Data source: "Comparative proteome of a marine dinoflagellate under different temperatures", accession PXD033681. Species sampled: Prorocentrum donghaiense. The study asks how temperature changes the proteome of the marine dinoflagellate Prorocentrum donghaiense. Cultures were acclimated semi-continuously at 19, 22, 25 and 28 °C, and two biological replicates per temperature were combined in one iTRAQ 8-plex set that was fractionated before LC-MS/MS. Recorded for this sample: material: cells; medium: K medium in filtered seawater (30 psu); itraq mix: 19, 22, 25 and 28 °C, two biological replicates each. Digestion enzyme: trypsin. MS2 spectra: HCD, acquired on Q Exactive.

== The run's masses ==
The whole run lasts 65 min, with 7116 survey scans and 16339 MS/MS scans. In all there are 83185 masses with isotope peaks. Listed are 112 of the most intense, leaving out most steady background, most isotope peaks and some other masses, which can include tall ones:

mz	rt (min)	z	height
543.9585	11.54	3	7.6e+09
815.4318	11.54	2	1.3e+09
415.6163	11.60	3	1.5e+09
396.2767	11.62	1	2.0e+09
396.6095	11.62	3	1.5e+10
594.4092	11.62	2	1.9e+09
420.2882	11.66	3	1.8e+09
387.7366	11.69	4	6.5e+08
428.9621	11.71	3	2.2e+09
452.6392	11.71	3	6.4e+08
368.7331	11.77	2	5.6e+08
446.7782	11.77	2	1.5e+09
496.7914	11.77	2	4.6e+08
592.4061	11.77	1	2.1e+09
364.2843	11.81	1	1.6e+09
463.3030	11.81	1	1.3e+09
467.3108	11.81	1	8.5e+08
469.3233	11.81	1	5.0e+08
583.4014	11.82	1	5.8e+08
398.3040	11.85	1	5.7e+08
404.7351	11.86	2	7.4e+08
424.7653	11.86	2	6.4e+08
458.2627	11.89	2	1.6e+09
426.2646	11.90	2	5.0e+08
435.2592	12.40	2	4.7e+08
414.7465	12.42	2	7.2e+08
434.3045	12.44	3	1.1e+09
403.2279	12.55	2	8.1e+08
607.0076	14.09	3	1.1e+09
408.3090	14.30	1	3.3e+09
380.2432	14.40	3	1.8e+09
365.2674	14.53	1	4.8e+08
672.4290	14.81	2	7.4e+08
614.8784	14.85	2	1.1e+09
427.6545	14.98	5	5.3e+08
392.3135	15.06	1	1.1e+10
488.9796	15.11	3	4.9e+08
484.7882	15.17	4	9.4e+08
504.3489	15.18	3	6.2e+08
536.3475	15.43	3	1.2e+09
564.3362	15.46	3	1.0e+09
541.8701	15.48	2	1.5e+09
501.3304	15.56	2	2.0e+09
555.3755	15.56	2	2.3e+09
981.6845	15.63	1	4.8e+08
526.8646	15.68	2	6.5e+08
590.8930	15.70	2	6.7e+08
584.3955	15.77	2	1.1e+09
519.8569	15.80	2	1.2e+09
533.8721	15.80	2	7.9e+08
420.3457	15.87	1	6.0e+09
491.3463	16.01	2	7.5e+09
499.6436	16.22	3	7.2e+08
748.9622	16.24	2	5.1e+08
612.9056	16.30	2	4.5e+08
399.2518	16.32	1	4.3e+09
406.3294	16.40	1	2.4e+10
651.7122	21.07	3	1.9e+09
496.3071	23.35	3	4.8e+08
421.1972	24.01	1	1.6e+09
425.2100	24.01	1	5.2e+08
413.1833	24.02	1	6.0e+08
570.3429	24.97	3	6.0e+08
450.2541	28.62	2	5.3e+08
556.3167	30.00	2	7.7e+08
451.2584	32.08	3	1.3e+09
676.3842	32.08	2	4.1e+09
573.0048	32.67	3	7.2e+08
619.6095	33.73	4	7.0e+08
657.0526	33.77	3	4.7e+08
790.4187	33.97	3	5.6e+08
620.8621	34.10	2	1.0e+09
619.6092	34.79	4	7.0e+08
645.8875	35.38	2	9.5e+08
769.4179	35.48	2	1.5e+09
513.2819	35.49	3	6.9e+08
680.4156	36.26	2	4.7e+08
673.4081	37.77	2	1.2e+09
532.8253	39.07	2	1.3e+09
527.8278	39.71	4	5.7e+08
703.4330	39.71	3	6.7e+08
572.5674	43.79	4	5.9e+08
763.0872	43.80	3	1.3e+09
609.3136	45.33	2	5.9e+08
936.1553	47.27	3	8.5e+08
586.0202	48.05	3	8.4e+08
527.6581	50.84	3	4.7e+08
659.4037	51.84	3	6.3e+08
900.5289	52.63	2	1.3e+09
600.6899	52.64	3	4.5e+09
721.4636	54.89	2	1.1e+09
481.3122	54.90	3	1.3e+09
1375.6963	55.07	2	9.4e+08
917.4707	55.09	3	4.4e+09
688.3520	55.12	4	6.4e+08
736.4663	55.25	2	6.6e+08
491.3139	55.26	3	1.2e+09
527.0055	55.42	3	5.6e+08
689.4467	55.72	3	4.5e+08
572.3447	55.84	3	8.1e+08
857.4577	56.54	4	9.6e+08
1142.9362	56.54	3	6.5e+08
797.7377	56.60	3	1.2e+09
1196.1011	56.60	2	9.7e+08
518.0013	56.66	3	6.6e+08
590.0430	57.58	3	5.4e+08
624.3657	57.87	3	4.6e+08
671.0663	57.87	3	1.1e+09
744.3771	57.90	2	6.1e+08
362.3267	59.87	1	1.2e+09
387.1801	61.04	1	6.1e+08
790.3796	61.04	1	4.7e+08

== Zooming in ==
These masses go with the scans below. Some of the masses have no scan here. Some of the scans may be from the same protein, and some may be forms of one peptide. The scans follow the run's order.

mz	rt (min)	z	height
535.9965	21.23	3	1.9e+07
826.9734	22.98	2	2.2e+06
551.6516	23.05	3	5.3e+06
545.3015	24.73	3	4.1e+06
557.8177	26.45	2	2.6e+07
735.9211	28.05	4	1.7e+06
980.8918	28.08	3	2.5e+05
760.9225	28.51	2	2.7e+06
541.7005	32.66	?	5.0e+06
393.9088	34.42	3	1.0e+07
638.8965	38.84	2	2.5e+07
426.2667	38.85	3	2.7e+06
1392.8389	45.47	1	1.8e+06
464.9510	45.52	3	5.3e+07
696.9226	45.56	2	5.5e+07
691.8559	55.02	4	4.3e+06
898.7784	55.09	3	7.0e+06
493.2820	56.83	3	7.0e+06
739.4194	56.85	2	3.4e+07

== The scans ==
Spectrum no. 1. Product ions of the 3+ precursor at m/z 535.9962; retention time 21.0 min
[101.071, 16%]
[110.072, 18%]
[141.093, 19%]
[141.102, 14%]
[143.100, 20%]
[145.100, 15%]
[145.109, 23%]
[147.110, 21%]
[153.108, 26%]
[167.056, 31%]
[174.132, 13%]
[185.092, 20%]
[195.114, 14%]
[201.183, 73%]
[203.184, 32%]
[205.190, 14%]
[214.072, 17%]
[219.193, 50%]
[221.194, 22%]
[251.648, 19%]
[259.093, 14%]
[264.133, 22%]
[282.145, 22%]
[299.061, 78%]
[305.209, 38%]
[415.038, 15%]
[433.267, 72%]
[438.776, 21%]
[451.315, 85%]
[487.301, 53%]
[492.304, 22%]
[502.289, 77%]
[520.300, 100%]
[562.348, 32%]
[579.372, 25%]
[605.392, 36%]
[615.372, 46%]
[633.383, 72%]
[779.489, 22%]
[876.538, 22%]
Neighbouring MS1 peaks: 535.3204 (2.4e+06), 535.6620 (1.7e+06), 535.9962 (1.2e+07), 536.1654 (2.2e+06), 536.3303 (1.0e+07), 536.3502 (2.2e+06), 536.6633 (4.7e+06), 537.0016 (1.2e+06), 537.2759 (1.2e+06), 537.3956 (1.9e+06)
Fragment annotation: 451.315 (y1 +K(+304.21)), 579.372 (y2 +Q), 779.489 (y4 +SL), 876.538 (y5 +P), 438.776 (y5^2), 487.301 (y6^2 +P), 433.267 (b1 +(+304.21)-Q), 520.300 (b2 +S), 633.383 (b3 +L), 562.348 (y2-NH3), 502.289 (b2-H2O), 615.372 (b3-H2O), 492.304 (a2), 605.392 (a3), 185.092 (internal PS), 195.114 (internal PP), 264.133 (internal PPS-H2O), 282.145 (internal PPS), 101.071 (immonium Q), 305.209 (intact tag)
Proposed peptides:
#1 (+304.21)-QSLPPSLQK(+304.21) - almost certain

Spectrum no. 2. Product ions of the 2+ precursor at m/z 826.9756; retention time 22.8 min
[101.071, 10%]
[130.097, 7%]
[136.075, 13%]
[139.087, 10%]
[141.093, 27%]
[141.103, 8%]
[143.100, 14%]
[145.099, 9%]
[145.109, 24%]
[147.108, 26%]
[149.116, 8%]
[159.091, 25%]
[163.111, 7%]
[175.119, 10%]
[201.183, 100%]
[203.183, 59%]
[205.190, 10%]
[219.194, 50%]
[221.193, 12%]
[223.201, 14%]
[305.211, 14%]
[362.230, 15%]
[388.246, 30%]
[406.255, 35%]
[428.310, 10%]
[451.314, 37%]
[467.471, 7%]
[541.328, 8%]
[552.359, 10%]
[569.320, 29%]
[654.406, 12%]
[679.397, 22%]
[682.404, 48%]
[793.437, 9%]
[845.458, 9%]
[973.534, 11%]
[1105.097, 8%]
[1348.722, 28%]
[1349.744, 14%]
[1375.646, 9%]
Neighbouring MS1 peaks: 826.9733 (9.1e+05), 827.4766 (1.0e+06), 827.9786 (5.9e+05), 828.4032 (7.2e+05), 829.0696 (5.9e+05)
Fragment annotation: 451.314 (y1 +K(+304.21)), 552.359 (y2 +T), 406.255 (b1 +(+304.21)-T), 569.320 (b2 +Y), 682.404 (b3 +L), 845.458 (b4 +Y), 973.534 (b5 +Q), 541.328 (a2), 654.406 (a3), 101.071 (immonium Q), 136.075 (immonium Y), 305.211 (intact tag)
Proposed peptides:
#1 (+304.21)-TYLYQQTK(+304.21) - almost certain

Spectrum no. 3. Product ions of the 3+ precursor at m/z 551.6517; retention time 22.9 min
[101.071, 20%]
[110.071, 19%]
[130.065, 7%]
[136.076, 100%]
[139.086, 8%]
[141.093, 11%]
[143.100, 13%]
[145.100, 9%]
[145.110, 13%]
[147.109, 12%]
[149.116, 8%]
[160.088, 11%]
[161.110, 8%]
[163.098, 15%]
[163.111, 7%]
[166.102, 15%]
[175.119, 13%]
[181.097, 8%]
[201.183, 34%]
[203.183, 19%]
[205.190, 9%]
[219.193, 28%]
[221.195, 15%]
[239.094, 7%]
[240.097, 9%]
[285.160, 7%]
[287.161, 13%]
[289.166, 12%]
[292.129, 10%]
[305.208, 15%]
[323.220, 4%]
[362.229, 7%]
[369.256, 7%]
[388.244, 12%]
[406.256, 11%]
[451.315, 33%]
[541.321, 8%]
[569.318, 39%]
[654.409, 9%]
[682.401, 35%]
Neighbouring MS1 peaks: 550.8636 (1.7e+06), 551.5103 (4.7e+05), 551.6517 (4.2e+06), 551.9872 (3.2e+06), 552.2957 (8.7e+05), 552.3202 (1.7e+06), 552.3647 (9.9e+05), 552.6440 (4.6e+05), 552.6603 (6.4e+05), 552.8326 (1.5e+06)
Same neutral mass as scan 2, in a different charge state and at about the same time. Shared peaks include that scan's b1, b2, b3 and y1.
Fragment annotation: 451.315 (y1 +K(+304.21)), 406.256 (b1 +(+304.21)-T), 569.318 (b2 +Y), 682.401 (b3 +L), 541.321 (a2), 654.409 (a3), 101.071 (immonium Q), 136.076 (immonium Y)
Proposed peptides:
#1 (+304.21)-TYLYQQTK(+304.21) - highly likely

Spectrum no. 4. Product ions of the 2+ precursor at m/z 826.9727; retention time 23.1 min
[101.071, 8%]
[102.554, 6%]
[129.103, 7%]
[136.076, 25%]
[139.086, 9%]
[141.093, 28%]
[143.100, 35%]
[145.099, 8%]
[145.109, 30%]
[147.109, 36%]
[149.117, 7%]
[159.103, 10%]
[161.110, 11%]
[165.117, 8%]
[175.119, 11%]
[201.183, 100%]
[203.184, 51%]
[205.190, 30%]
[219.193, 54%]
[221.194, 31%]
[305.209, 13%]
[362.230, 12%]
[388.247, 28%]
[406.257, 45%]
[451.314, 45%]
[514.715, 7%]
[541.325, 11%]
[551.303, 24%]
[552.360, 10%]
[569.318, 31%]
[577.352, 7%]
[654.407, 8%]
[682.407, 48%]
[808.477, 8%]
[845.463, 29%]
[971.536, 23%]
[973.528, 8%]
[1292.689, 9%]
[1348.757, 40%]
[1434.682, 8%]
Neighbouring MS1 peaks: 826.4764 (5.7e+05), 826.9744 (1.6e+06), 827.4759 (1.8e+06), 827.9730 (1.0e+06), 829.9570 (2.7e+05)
Same neutral mass as scan 3, in a different charge state and at about the same time. Shared peaks include scan 3's b1, b2, b3 and y1.
Fragment annotation: 451.314 (y1 +K(+304.21)), 552.360 (y2 +T), 808.477 (y4 +QQ), 971.536 (y5 +Y), 406.257 (b1 +(+304.21)-T), 569.318 (b2 +Y), 682.407 (b3 +L), 845.463 (b4 +Y), 973.528 (b5 +Q), 551.303 (b2-H2O), 541.325 (a2), 654.407 (a3), 101.071 (immonium Q), 136.076 (immonium Y), 305.209 (intact tag)
Proposed peptides:
#1 (+304.21)-TYLYQQTK(+304.21) - almost certain

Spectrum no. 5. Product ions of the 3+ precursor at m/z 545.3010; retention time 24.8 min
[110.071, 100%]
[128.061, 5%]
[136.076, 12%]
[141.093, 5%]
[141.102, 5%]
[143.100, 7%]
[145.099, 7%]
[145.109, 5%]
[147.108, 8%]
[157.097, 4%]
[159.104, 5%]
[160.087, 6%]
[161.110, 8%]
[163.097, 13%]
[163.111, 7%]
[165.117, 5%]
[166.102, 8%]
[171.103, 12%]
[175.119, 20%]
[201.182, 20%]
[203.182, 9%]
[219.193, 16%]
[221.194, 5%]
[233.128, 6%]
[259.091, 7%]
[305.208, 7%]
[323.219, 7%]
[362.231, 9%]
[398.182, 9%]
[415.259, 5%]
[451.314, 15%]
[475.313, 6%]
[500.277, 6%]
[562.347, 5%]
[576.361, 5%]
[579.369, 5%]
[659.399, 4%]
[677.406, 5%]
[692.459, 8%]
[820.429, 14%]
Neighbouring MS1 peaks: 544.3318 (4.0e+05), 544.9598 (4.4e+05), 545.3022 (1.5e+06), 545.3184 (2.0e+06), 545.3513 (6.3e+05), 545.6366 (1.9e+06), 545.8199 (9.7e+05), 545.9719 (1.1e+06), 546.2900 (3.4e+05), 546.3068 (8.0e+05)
Fragment annotation: 175.119 (y1 +R), 820.429 (y7), 362.231 (b1 +(+304.21)-G), 475.313 (b2 +L), 576.361 (b3 +T), 677.406 (b4 +T), 500.277 (b7^2 +HGQ), 659.399 (b4-H2O), 110.071 (immonium H), 305.208 (intact tag)
Proposed peptides:
#1 (+304.21)-GLTTHGQAIFER - almost certain

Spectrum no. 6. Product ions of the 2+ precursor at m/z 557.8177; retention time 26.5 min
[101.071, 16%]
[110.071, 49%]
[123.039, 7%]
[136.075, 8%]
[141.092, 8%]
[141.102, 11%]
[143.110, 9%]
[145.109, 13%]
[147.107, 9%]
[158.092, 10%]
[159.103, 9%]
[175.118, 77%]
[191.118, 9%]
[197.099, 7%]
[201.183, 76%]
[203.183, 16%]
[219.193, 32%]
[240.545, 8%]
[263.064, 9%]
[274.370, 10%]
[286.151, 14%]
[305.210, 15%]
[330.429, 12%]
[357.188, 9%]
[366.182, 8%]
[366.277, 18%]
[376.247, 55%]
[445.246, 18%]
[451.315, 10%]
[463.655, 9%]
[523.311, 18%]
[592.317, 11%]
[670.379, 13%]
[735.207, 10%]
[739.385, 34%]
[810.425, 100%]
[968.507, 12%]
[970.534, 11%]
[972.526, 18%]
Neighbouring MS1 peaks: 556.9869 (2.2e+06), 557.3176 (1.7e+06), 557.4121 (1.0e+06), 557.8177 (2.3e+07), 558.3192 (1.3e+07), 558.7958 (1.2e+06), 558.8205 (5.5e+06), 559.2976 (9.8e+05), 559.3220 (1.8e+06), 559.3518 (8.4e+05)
Fragment annotation: 175.118 (y1 +R), 445.246 (y4 +AAQ), 592.317 (y5 +F), 739.385 (y6 +F), 376.247 (b1 +(+304.21)-A), 523.311 (b2 +F), 670.379 (b3 +F), 158.092 (y1-NH3), 286.151 (y2-NH3), 357.188 (y3-NH3), 366.182 (internal FFA), 101.071 (immonium Q), 305.210 (intact tag)
Proposed peptides:
#1 (+304.21)-AFFAAQR - highly likely

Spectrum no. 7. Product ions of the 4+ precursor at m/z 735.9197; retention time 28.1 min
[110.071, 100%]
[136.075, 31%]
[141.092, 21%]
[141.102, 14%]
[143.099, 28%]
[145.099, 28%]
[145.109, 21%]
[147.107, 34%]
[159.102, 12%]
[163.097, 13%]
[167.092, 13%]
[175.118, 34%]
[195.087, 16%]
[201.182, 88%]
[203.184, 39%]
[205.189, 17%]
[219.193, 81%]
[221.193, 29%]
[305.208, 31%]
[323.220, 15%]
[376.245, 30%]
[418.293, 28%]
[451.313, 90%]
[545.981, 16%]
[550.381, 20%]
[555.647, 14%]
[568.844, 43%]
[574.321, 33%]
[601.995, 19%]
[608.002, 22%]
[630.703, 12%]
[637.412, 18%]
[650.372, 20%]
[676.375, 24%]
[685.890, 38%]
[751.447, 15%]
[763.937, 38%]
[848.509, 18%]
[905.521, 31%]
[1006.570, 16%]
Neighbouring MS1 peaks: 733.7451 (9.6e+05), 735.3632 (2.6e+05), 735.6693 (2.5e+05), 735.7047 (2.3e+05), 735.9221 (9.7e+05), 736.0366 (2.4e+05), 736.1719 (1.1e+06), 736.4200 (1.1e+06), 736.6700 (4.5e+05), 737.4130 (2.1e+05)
Fragment annotation: 451.313 (y1 +K(+304.21)), 550.381 (y2 +V), 637.412 (y3 +S), 751.447 (y4 +N), 848.509 (y5 +P), 905.521 (y6 +G), 1006.570 (y7 +T), 376.245 (b1 +(+304.21)-A), 568.844 (b5^2), 650.372 (b6^2 +Y), 685.890 (b7^2 +A), 763.937 (b9^2 +VG), 574.321 (b11^3 +HG), 608.002 (b12^3 +T), 167.092 (internal GH-CO), 195.087 (internal GH), 110.071 (immonium H), 136.075 (immonium Y), 305.208 (intact tag)
Proposed peptides:
#1 (+304.21)-ANK(+304.21)VDYAVGHGTLTGPNSVK(+304.21) - almost certain

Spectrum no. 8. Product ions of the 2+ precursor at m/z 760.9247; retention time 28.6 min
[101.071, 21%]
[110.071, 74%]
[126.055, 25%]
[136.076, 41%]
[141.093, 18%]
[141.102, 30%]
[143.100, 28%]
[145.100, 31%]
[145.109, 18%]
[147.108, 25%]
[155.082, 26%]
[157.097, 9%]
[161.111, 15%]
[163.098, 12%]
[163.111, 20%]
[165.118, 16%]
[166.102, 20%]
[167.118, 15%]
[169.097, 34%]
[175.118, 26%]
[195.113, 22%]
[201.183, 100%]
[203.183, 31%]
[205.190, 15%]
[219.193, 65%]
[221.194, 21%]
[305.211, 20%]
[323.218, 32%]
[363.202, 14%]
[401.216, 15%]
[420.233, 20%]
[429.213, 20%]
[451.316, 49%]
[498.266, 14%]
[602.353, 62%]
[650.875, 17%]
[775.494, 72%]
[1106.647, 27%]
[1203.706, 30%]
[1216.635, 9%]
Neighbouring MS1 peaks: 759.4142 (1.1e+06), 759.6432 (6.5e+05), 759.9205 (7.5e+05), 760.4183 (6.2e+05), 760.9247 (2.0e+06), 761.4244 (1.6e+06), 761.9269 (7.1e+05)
Fragment annotation: 451.316 (y1 +K(+304.21)), 775.494 (y4 +PNL), 1106.647 (y7 +PAY), 1203.706 (y8 +P), 602.353 (y8^2), 650.875 (y9^2 +P), 363.202 (internal PPPA), 429.213 (internal PPAY), 136.076 (immonium Y), 305.211 (intact tag)
Proposed peptides:
#1 YGPPPAYPNLK(+304.21) - almost certain

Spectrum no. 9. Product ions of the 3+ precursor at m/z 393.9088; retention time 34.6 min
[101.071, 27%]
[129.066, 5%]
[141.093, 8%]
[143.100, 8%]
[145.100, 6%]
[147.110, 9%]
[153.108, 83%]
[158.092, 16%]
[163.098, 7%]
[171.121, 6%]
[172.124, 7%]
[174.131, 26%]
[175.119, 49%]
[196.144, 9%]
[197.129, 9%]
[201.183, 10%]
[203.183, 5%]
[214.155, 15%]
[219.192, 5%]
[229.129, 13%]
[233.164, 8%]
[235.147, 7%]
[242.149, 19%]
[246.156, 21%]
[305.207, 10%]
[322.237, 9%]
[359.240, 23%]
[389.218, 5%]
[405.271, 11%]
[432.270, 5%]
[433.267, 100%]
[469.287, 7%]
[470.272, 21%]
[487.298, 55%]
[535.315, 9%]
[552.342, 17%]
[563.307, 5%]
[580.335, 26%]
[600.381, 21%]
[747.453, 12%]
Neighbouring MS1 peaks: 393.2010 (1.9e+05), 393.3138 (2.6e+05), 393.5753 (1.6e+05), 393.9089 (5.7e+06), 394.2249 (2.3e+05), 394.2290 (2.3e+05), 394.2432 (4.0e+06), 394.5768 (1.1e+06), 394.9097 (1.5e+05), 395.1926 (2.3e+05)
Fragment annotation: 175.119 (y1 +R), 246.156 (y2 +A), 359.240 (y3 +I), 487.298 (y4 +Q), 600.381 (y5 +L), 747.453 (y6 +F), 433.267 (b1 +(+304.21)-Q), 580.335 (b2 +F), 158.092 (y1-NH3), 229.129 (y2-NH3), 469.287 (y4-H2O), 470.272 (y4-NH3), 563.307 (b2-NH3), 405.271 (a1), 552.342 (a2), 214.155 (internal LQ-CO), 242.149 (internal LQ), 389.218 (internal FLQ), 101.071 (immonium Q)
Proposed peptides:
#1 (+304.21)-QFLQIAR - about even
#2 (+304.21)-QFIQLAR - about even

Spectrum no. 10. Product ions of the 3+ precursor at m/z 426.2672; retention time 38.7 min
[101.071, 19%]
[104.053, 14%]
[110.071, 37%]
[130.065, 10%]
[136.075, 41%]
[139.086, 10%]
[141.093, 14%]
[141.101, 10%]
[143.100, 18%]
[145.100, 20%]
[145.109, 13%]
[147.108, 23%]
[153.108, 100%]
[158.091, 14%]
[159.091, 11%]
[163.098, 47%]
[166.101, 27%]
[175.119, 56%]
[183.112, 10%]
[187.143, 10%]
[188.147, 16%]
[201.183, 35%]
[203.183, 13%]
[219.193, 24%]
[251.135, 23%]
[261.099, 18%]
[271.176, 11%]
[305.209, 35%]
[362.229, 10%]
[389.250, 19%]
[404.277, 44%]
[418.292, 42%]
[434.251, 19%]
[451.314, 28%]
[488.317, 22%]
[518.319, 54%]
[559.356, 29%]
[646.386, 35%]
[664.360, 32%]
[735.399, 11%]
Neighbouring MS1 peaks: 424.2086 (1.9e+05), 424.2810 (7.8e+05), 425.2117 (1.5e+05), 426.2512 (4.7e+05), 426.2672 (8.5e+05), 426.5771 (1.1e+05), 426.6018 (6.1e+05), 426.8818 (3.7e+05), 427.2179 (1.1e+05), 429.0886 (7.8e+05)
Fragment annotation: 175.119 (y1 +R), 389.250 (y3 +TL), 488.317 (y4 +V), 559.356 (y5 +A), 646.386 (y6 +S), 404.277 (b1 +(+304.21)-V), 518.319 (b2 +N), 158.091 (y1-NH3), 271.176 (y2-NH3)
Proposed peptides:
#1 (+304.21)-VNLSAVTLR - almost certain

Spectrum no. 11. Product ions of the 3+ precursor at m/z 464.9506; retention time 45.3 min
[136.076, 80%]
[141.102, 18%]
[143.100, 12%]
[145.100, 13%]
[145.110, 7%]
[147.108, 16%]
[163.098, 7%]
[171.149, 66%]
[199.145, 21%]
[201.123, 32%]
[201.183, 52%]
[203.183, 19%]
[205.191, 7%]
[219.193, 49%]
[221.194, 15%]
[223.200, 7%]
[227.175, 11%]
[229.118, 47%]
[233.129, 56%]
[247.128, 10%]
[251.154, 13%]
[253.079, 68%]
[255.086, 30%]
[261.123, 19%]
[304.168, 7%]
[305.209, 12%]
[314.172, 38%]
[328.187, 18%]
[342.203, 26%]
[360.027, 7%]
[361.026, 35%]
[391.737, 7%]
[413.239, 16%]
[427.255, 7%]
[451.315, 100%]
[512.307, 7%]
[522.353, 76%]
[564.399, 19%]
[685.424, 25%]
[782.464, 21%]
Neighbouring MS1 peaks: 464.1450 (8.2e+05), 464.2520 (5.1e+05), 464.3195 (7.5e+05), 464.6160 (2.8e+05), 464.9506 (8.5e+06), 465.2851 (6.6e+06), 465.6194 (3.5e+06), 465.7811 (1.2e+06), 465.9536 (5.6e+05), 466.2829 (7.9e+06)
Fragment annotation: 451.315 (y1 +K(+304.21)), 522.353 (y2 +A), 685.424 (y3 +Y), 782.464 (y4 +P), 391.737 (y4^2), 199.145 (b2 +VV), 314.172 (b3 +D), 427.255 (b4 +L), 171.149 (a2), 201.123 (internal DL-CO), 227.175 (internal LL), 229.118 (internal DL), 233.129 (internal PY-CO), 261.123 (internal PY), 328.187 (internal VDL), 342.203 (internal DLL), 413.239 (internal DLLA), 136.076 (immonium Y), 305.209 (intact tag)
Proposed peptides:
#1 VVDLLAPYAK(+304.21) - almost certain

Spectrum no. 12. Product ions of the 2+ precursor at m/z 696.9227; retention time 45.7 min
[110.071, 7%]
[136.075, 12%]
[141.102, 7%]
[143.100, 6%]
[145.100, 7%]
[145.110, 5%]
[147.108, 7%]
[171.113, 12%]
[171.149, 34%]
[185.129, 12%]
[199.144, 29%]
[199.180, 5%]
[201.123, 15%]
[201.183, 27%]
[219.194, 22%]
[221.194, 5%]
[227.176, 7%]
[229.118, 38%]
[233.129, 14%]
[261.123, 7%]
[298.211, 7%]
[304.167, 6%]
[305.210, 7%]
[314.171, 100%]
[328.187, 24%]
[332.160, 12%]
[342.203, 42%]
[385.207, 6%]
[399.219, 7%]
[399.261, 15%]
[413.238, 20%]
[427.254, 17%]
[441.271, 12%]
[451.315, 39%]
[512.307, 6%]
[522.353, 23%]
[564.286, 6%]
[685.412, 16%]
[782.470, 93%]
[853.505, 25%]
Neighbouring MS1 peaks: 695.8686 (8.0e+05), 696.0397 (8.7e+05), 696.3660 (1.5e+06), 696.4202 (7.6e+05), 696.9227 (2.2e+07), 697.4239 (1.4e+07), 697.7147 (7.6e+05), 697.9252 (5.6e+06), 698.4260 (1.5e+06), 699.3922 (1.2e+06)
Same neutral mass as scan 11, in a different charge state and at about the same time. Recurring here: that scan's b2, b3, b4, y1, y2, y3 and y4.
Fragment annotation: 451.315 (y1 +K(+304.21)), 522.353 (y2 +A), 685.412 (y3 +Y), 782.470 (y4 +P), 853.505 (y5 +A), 199.144 (b2 +VV), 314.171 (b3 +D), 427.254 (b4 +L), 171.149 (a2), 399.261 (a4), 185.129 (internal LA), 199.180 (internal LL-CO), 201.123 (internal DL-CO), 227.176 (internal LL), 229.118 (internal DL), 233.129 (internal PY-CO), 261.123 (internal PY), 298.211 (internal LLA), 328.187 (internal VDL), 332.160 (internal APY), 342.203 (internal DLL), 413.238 (internal DLLA), 441.271 (internal VDLL), 136.075 (immonium Y), 305.210 (intact tag)
Proposed peptides:
#1 VVDLLAPYAK(+304.21) - almost certain

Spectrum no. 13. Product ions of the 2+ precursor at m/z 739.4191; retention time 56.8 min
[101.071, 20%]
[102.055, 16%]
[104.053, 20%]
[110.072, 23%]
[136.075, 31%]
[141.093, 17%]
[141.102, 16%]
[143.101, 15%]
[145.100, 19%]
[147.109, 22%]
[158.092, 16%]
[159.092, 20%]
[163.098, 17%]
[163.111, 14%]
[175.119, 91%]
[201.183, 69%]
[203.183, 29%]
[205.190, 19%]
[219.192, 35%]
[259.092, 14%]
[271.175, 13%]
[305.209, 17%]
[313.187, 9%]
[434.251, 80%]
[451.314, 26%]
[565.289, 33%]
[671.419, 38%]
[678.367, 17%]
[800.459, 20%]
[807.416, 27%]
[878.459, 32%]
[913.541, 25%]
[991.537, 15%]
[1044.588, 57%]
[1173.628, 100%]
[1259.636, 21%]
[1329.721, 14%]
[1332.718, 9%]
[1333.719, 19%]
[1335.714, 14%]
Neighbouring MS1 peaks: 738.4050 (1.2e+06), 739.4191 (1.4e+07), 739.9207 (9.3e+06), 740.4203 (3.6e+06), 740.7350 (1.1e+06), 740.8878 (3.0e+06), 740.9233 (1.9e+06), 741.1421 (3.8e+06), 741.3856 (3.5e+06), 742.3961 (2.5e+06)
Fragment annotation: 175.119 (y1 +R), 671.419 (y6), 800.459 (y7 +E), 913.541 (y8 +L), 1044.588 (y9 +M), 434.251 (b1 +(+304.21)-E), 565.289 (b2 +M), 678.367 (b3 +L), 807.416 (b4 +E), 878.459 (b5 +A), 991.537 (b6 +I), 158.092 (y1-NH3), 271.175 (y2-NH3), 1173.628 (b8-NH3), 313.187 (internal AIQ), 101.071 (immonium Q), 102.055 (immonium E), 104.053 (immonium M), 305.209 (intact tag)
Proposed peptides:
#1 (+304.21)-EMLEAIQALR - almost certain

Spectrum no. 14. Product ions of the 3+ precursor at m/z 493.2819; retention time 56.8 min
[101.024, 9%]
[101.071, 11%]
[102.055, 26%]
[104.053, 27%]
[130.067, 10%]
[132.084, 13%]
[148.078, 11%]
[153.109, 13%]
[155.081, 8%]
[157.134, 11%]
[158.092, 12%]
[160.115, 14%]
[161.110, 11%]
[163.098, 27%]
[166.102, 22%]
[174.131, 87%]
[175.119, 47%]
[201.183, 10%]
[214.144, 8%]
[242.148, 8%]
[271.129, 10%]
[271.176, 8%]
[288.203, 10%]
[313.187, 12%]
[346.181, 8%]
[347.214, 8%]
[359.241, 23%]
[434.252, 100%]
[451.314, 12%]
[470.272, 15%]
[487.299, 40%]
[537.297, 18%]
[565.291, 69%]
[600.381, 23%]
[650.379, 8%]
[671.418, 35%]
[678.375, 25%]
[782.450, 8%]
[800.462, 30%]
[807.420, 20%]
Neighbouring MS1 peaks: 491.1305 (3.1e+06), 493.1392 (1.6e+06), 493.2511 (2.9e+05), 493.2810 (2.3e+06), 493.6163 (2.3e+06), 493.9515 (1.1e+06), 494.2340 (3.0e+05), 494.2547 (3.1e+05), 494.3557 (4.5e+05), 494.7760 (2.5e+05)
The same neutral mass as scan 13, at another charge and at about the same time. Shared peaks include scan 13's b1, b2, b3, b4, y1, y6 and y7.
Fragment annotation: 175.119 (y1 +R), 288.203 (y2 +L), 359.241 (y3 +A), 487.299 (y4 +Q), 600.381 (y5 +I), 671.418 (y6 +A), 800.462 (y7 +E), 434.252 (b1 +(+304.21)-E), 565.291 (b2 +M), 678.375 (b3 +L), 807.420 (b4 +E), 158.092 (y1-NH3), 271.176 (y2-NH3), 470.272 (y4-NH3), 782.450 (y7-H2O), 537.297 (a2), 650.379 (a3), 242.148 (internal IQ), 313.187 (internal AIQ), 101.071 (immonium Q), 102.055 (immonium E), 104.053 (immonium M)
Proposed peptides:
#1 (+304.21)-EMLEAIQALR - almost certain

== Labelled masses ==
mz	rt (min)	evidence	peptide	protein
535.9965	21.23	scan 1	(+304.21)-QSLPPSLQK(+304.21)	60S ribosomal protein L38 (A0A7S2TF01)
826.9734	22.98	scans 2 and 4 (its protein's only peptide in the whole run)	(+304.21)-TYLYQQTK(+304.21)	fumarate hydratase (A0ABN9QGJ5) (rests on one peptide)
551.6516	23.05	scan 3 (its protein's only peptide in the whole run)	(+304.21)-TYLYQQTK(+304.21)	fumarate hydratase (A0ABN9QGJ5) (rests on one peptide)
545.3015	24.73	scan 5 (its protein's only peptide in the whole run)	(+304.21)-GLTTHGQAIFER	Helicase C-terminal domain-containing protein (A0ABN9XUM1) (rests on one peptide)
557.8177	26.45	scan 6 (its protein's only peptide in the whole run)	(+304.21)-AFFAAQR	Uncharacterized protein (A0ABN9RVS8) (rests on one peptide)
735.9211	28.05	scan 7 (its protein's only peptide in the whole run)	(+304.21)-ANK(+304.21)VDYAVGHGTLTGPNSVK(+304.21)	Dihydrolipoyl dehydrogenase (A0ABN9RX77) (rests on one peptide)
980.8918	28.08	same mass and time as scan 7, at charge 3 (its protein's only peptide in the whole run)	(+304.21)-ANK(+304.21)VDYAVGHGTLTGPNSVK(+304.21)	Dihydrolipoyl dehydrogenase (A0ABN9RX77) (rests on one peptide)
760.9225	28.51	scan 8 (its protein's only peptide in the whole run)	YGPPPAYPNLK(+304.21)	PSP proline-rich domain-containing protein (A0ABN9XG28) (rests on one peptide)
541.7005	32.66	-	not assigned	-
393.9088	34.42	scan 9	(+304.21)-QFLQIAR (I or L uncertain)	60S ribosomal protein L38 (A0A7S2TF01)
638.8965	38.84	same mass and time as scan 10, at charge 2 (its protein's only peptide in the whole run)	(+304.21)-VNLSAVTLR	PITH domain-containing protein (A0ABN9WX23) (rests on one peptide)
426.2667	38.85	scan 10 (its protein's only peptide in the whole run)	(+304.21)-VNLSAVTLR	PITH domain-containing protein (A0ABN9WX23) (rests on one peptide)
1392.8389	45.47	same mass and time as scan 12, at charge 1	VVDLLAPYAK(+304.21)	ATP synthase subunit beta (A0ABN9W8K3)
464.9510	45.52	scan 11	VVDLLAPYAK(+304.21)	ATP synthase subunit beta (A0ABN9W8K3)
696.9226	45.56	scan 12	VVDLLAPYAK(+304.21)	ATP synthase subunit beta (A0ABN9W8K3)
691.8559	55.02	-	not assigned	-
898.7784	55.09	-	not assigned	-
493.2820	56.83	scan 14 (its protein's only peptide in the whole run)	(+304.21)-EMLEAIQALR	Uncharacterized protein (A0ABN9TWZ5) (rests on one peptide)
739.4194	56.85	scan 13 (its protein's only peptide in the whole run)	(+304.21)-EMLEAIQALR	Uncharacterized protein (A0ABN9TWZ5) (rests on one peptide)

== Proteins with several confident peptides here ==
- Scans 1 and 9: 2 peptides of 60S ribosomal protein L38 (PMIC02512_LOCUS3965, A0A7S2TF01, Prorocentrum micans). These scans cover residues 41-47 and 89-97 of its 100 residues.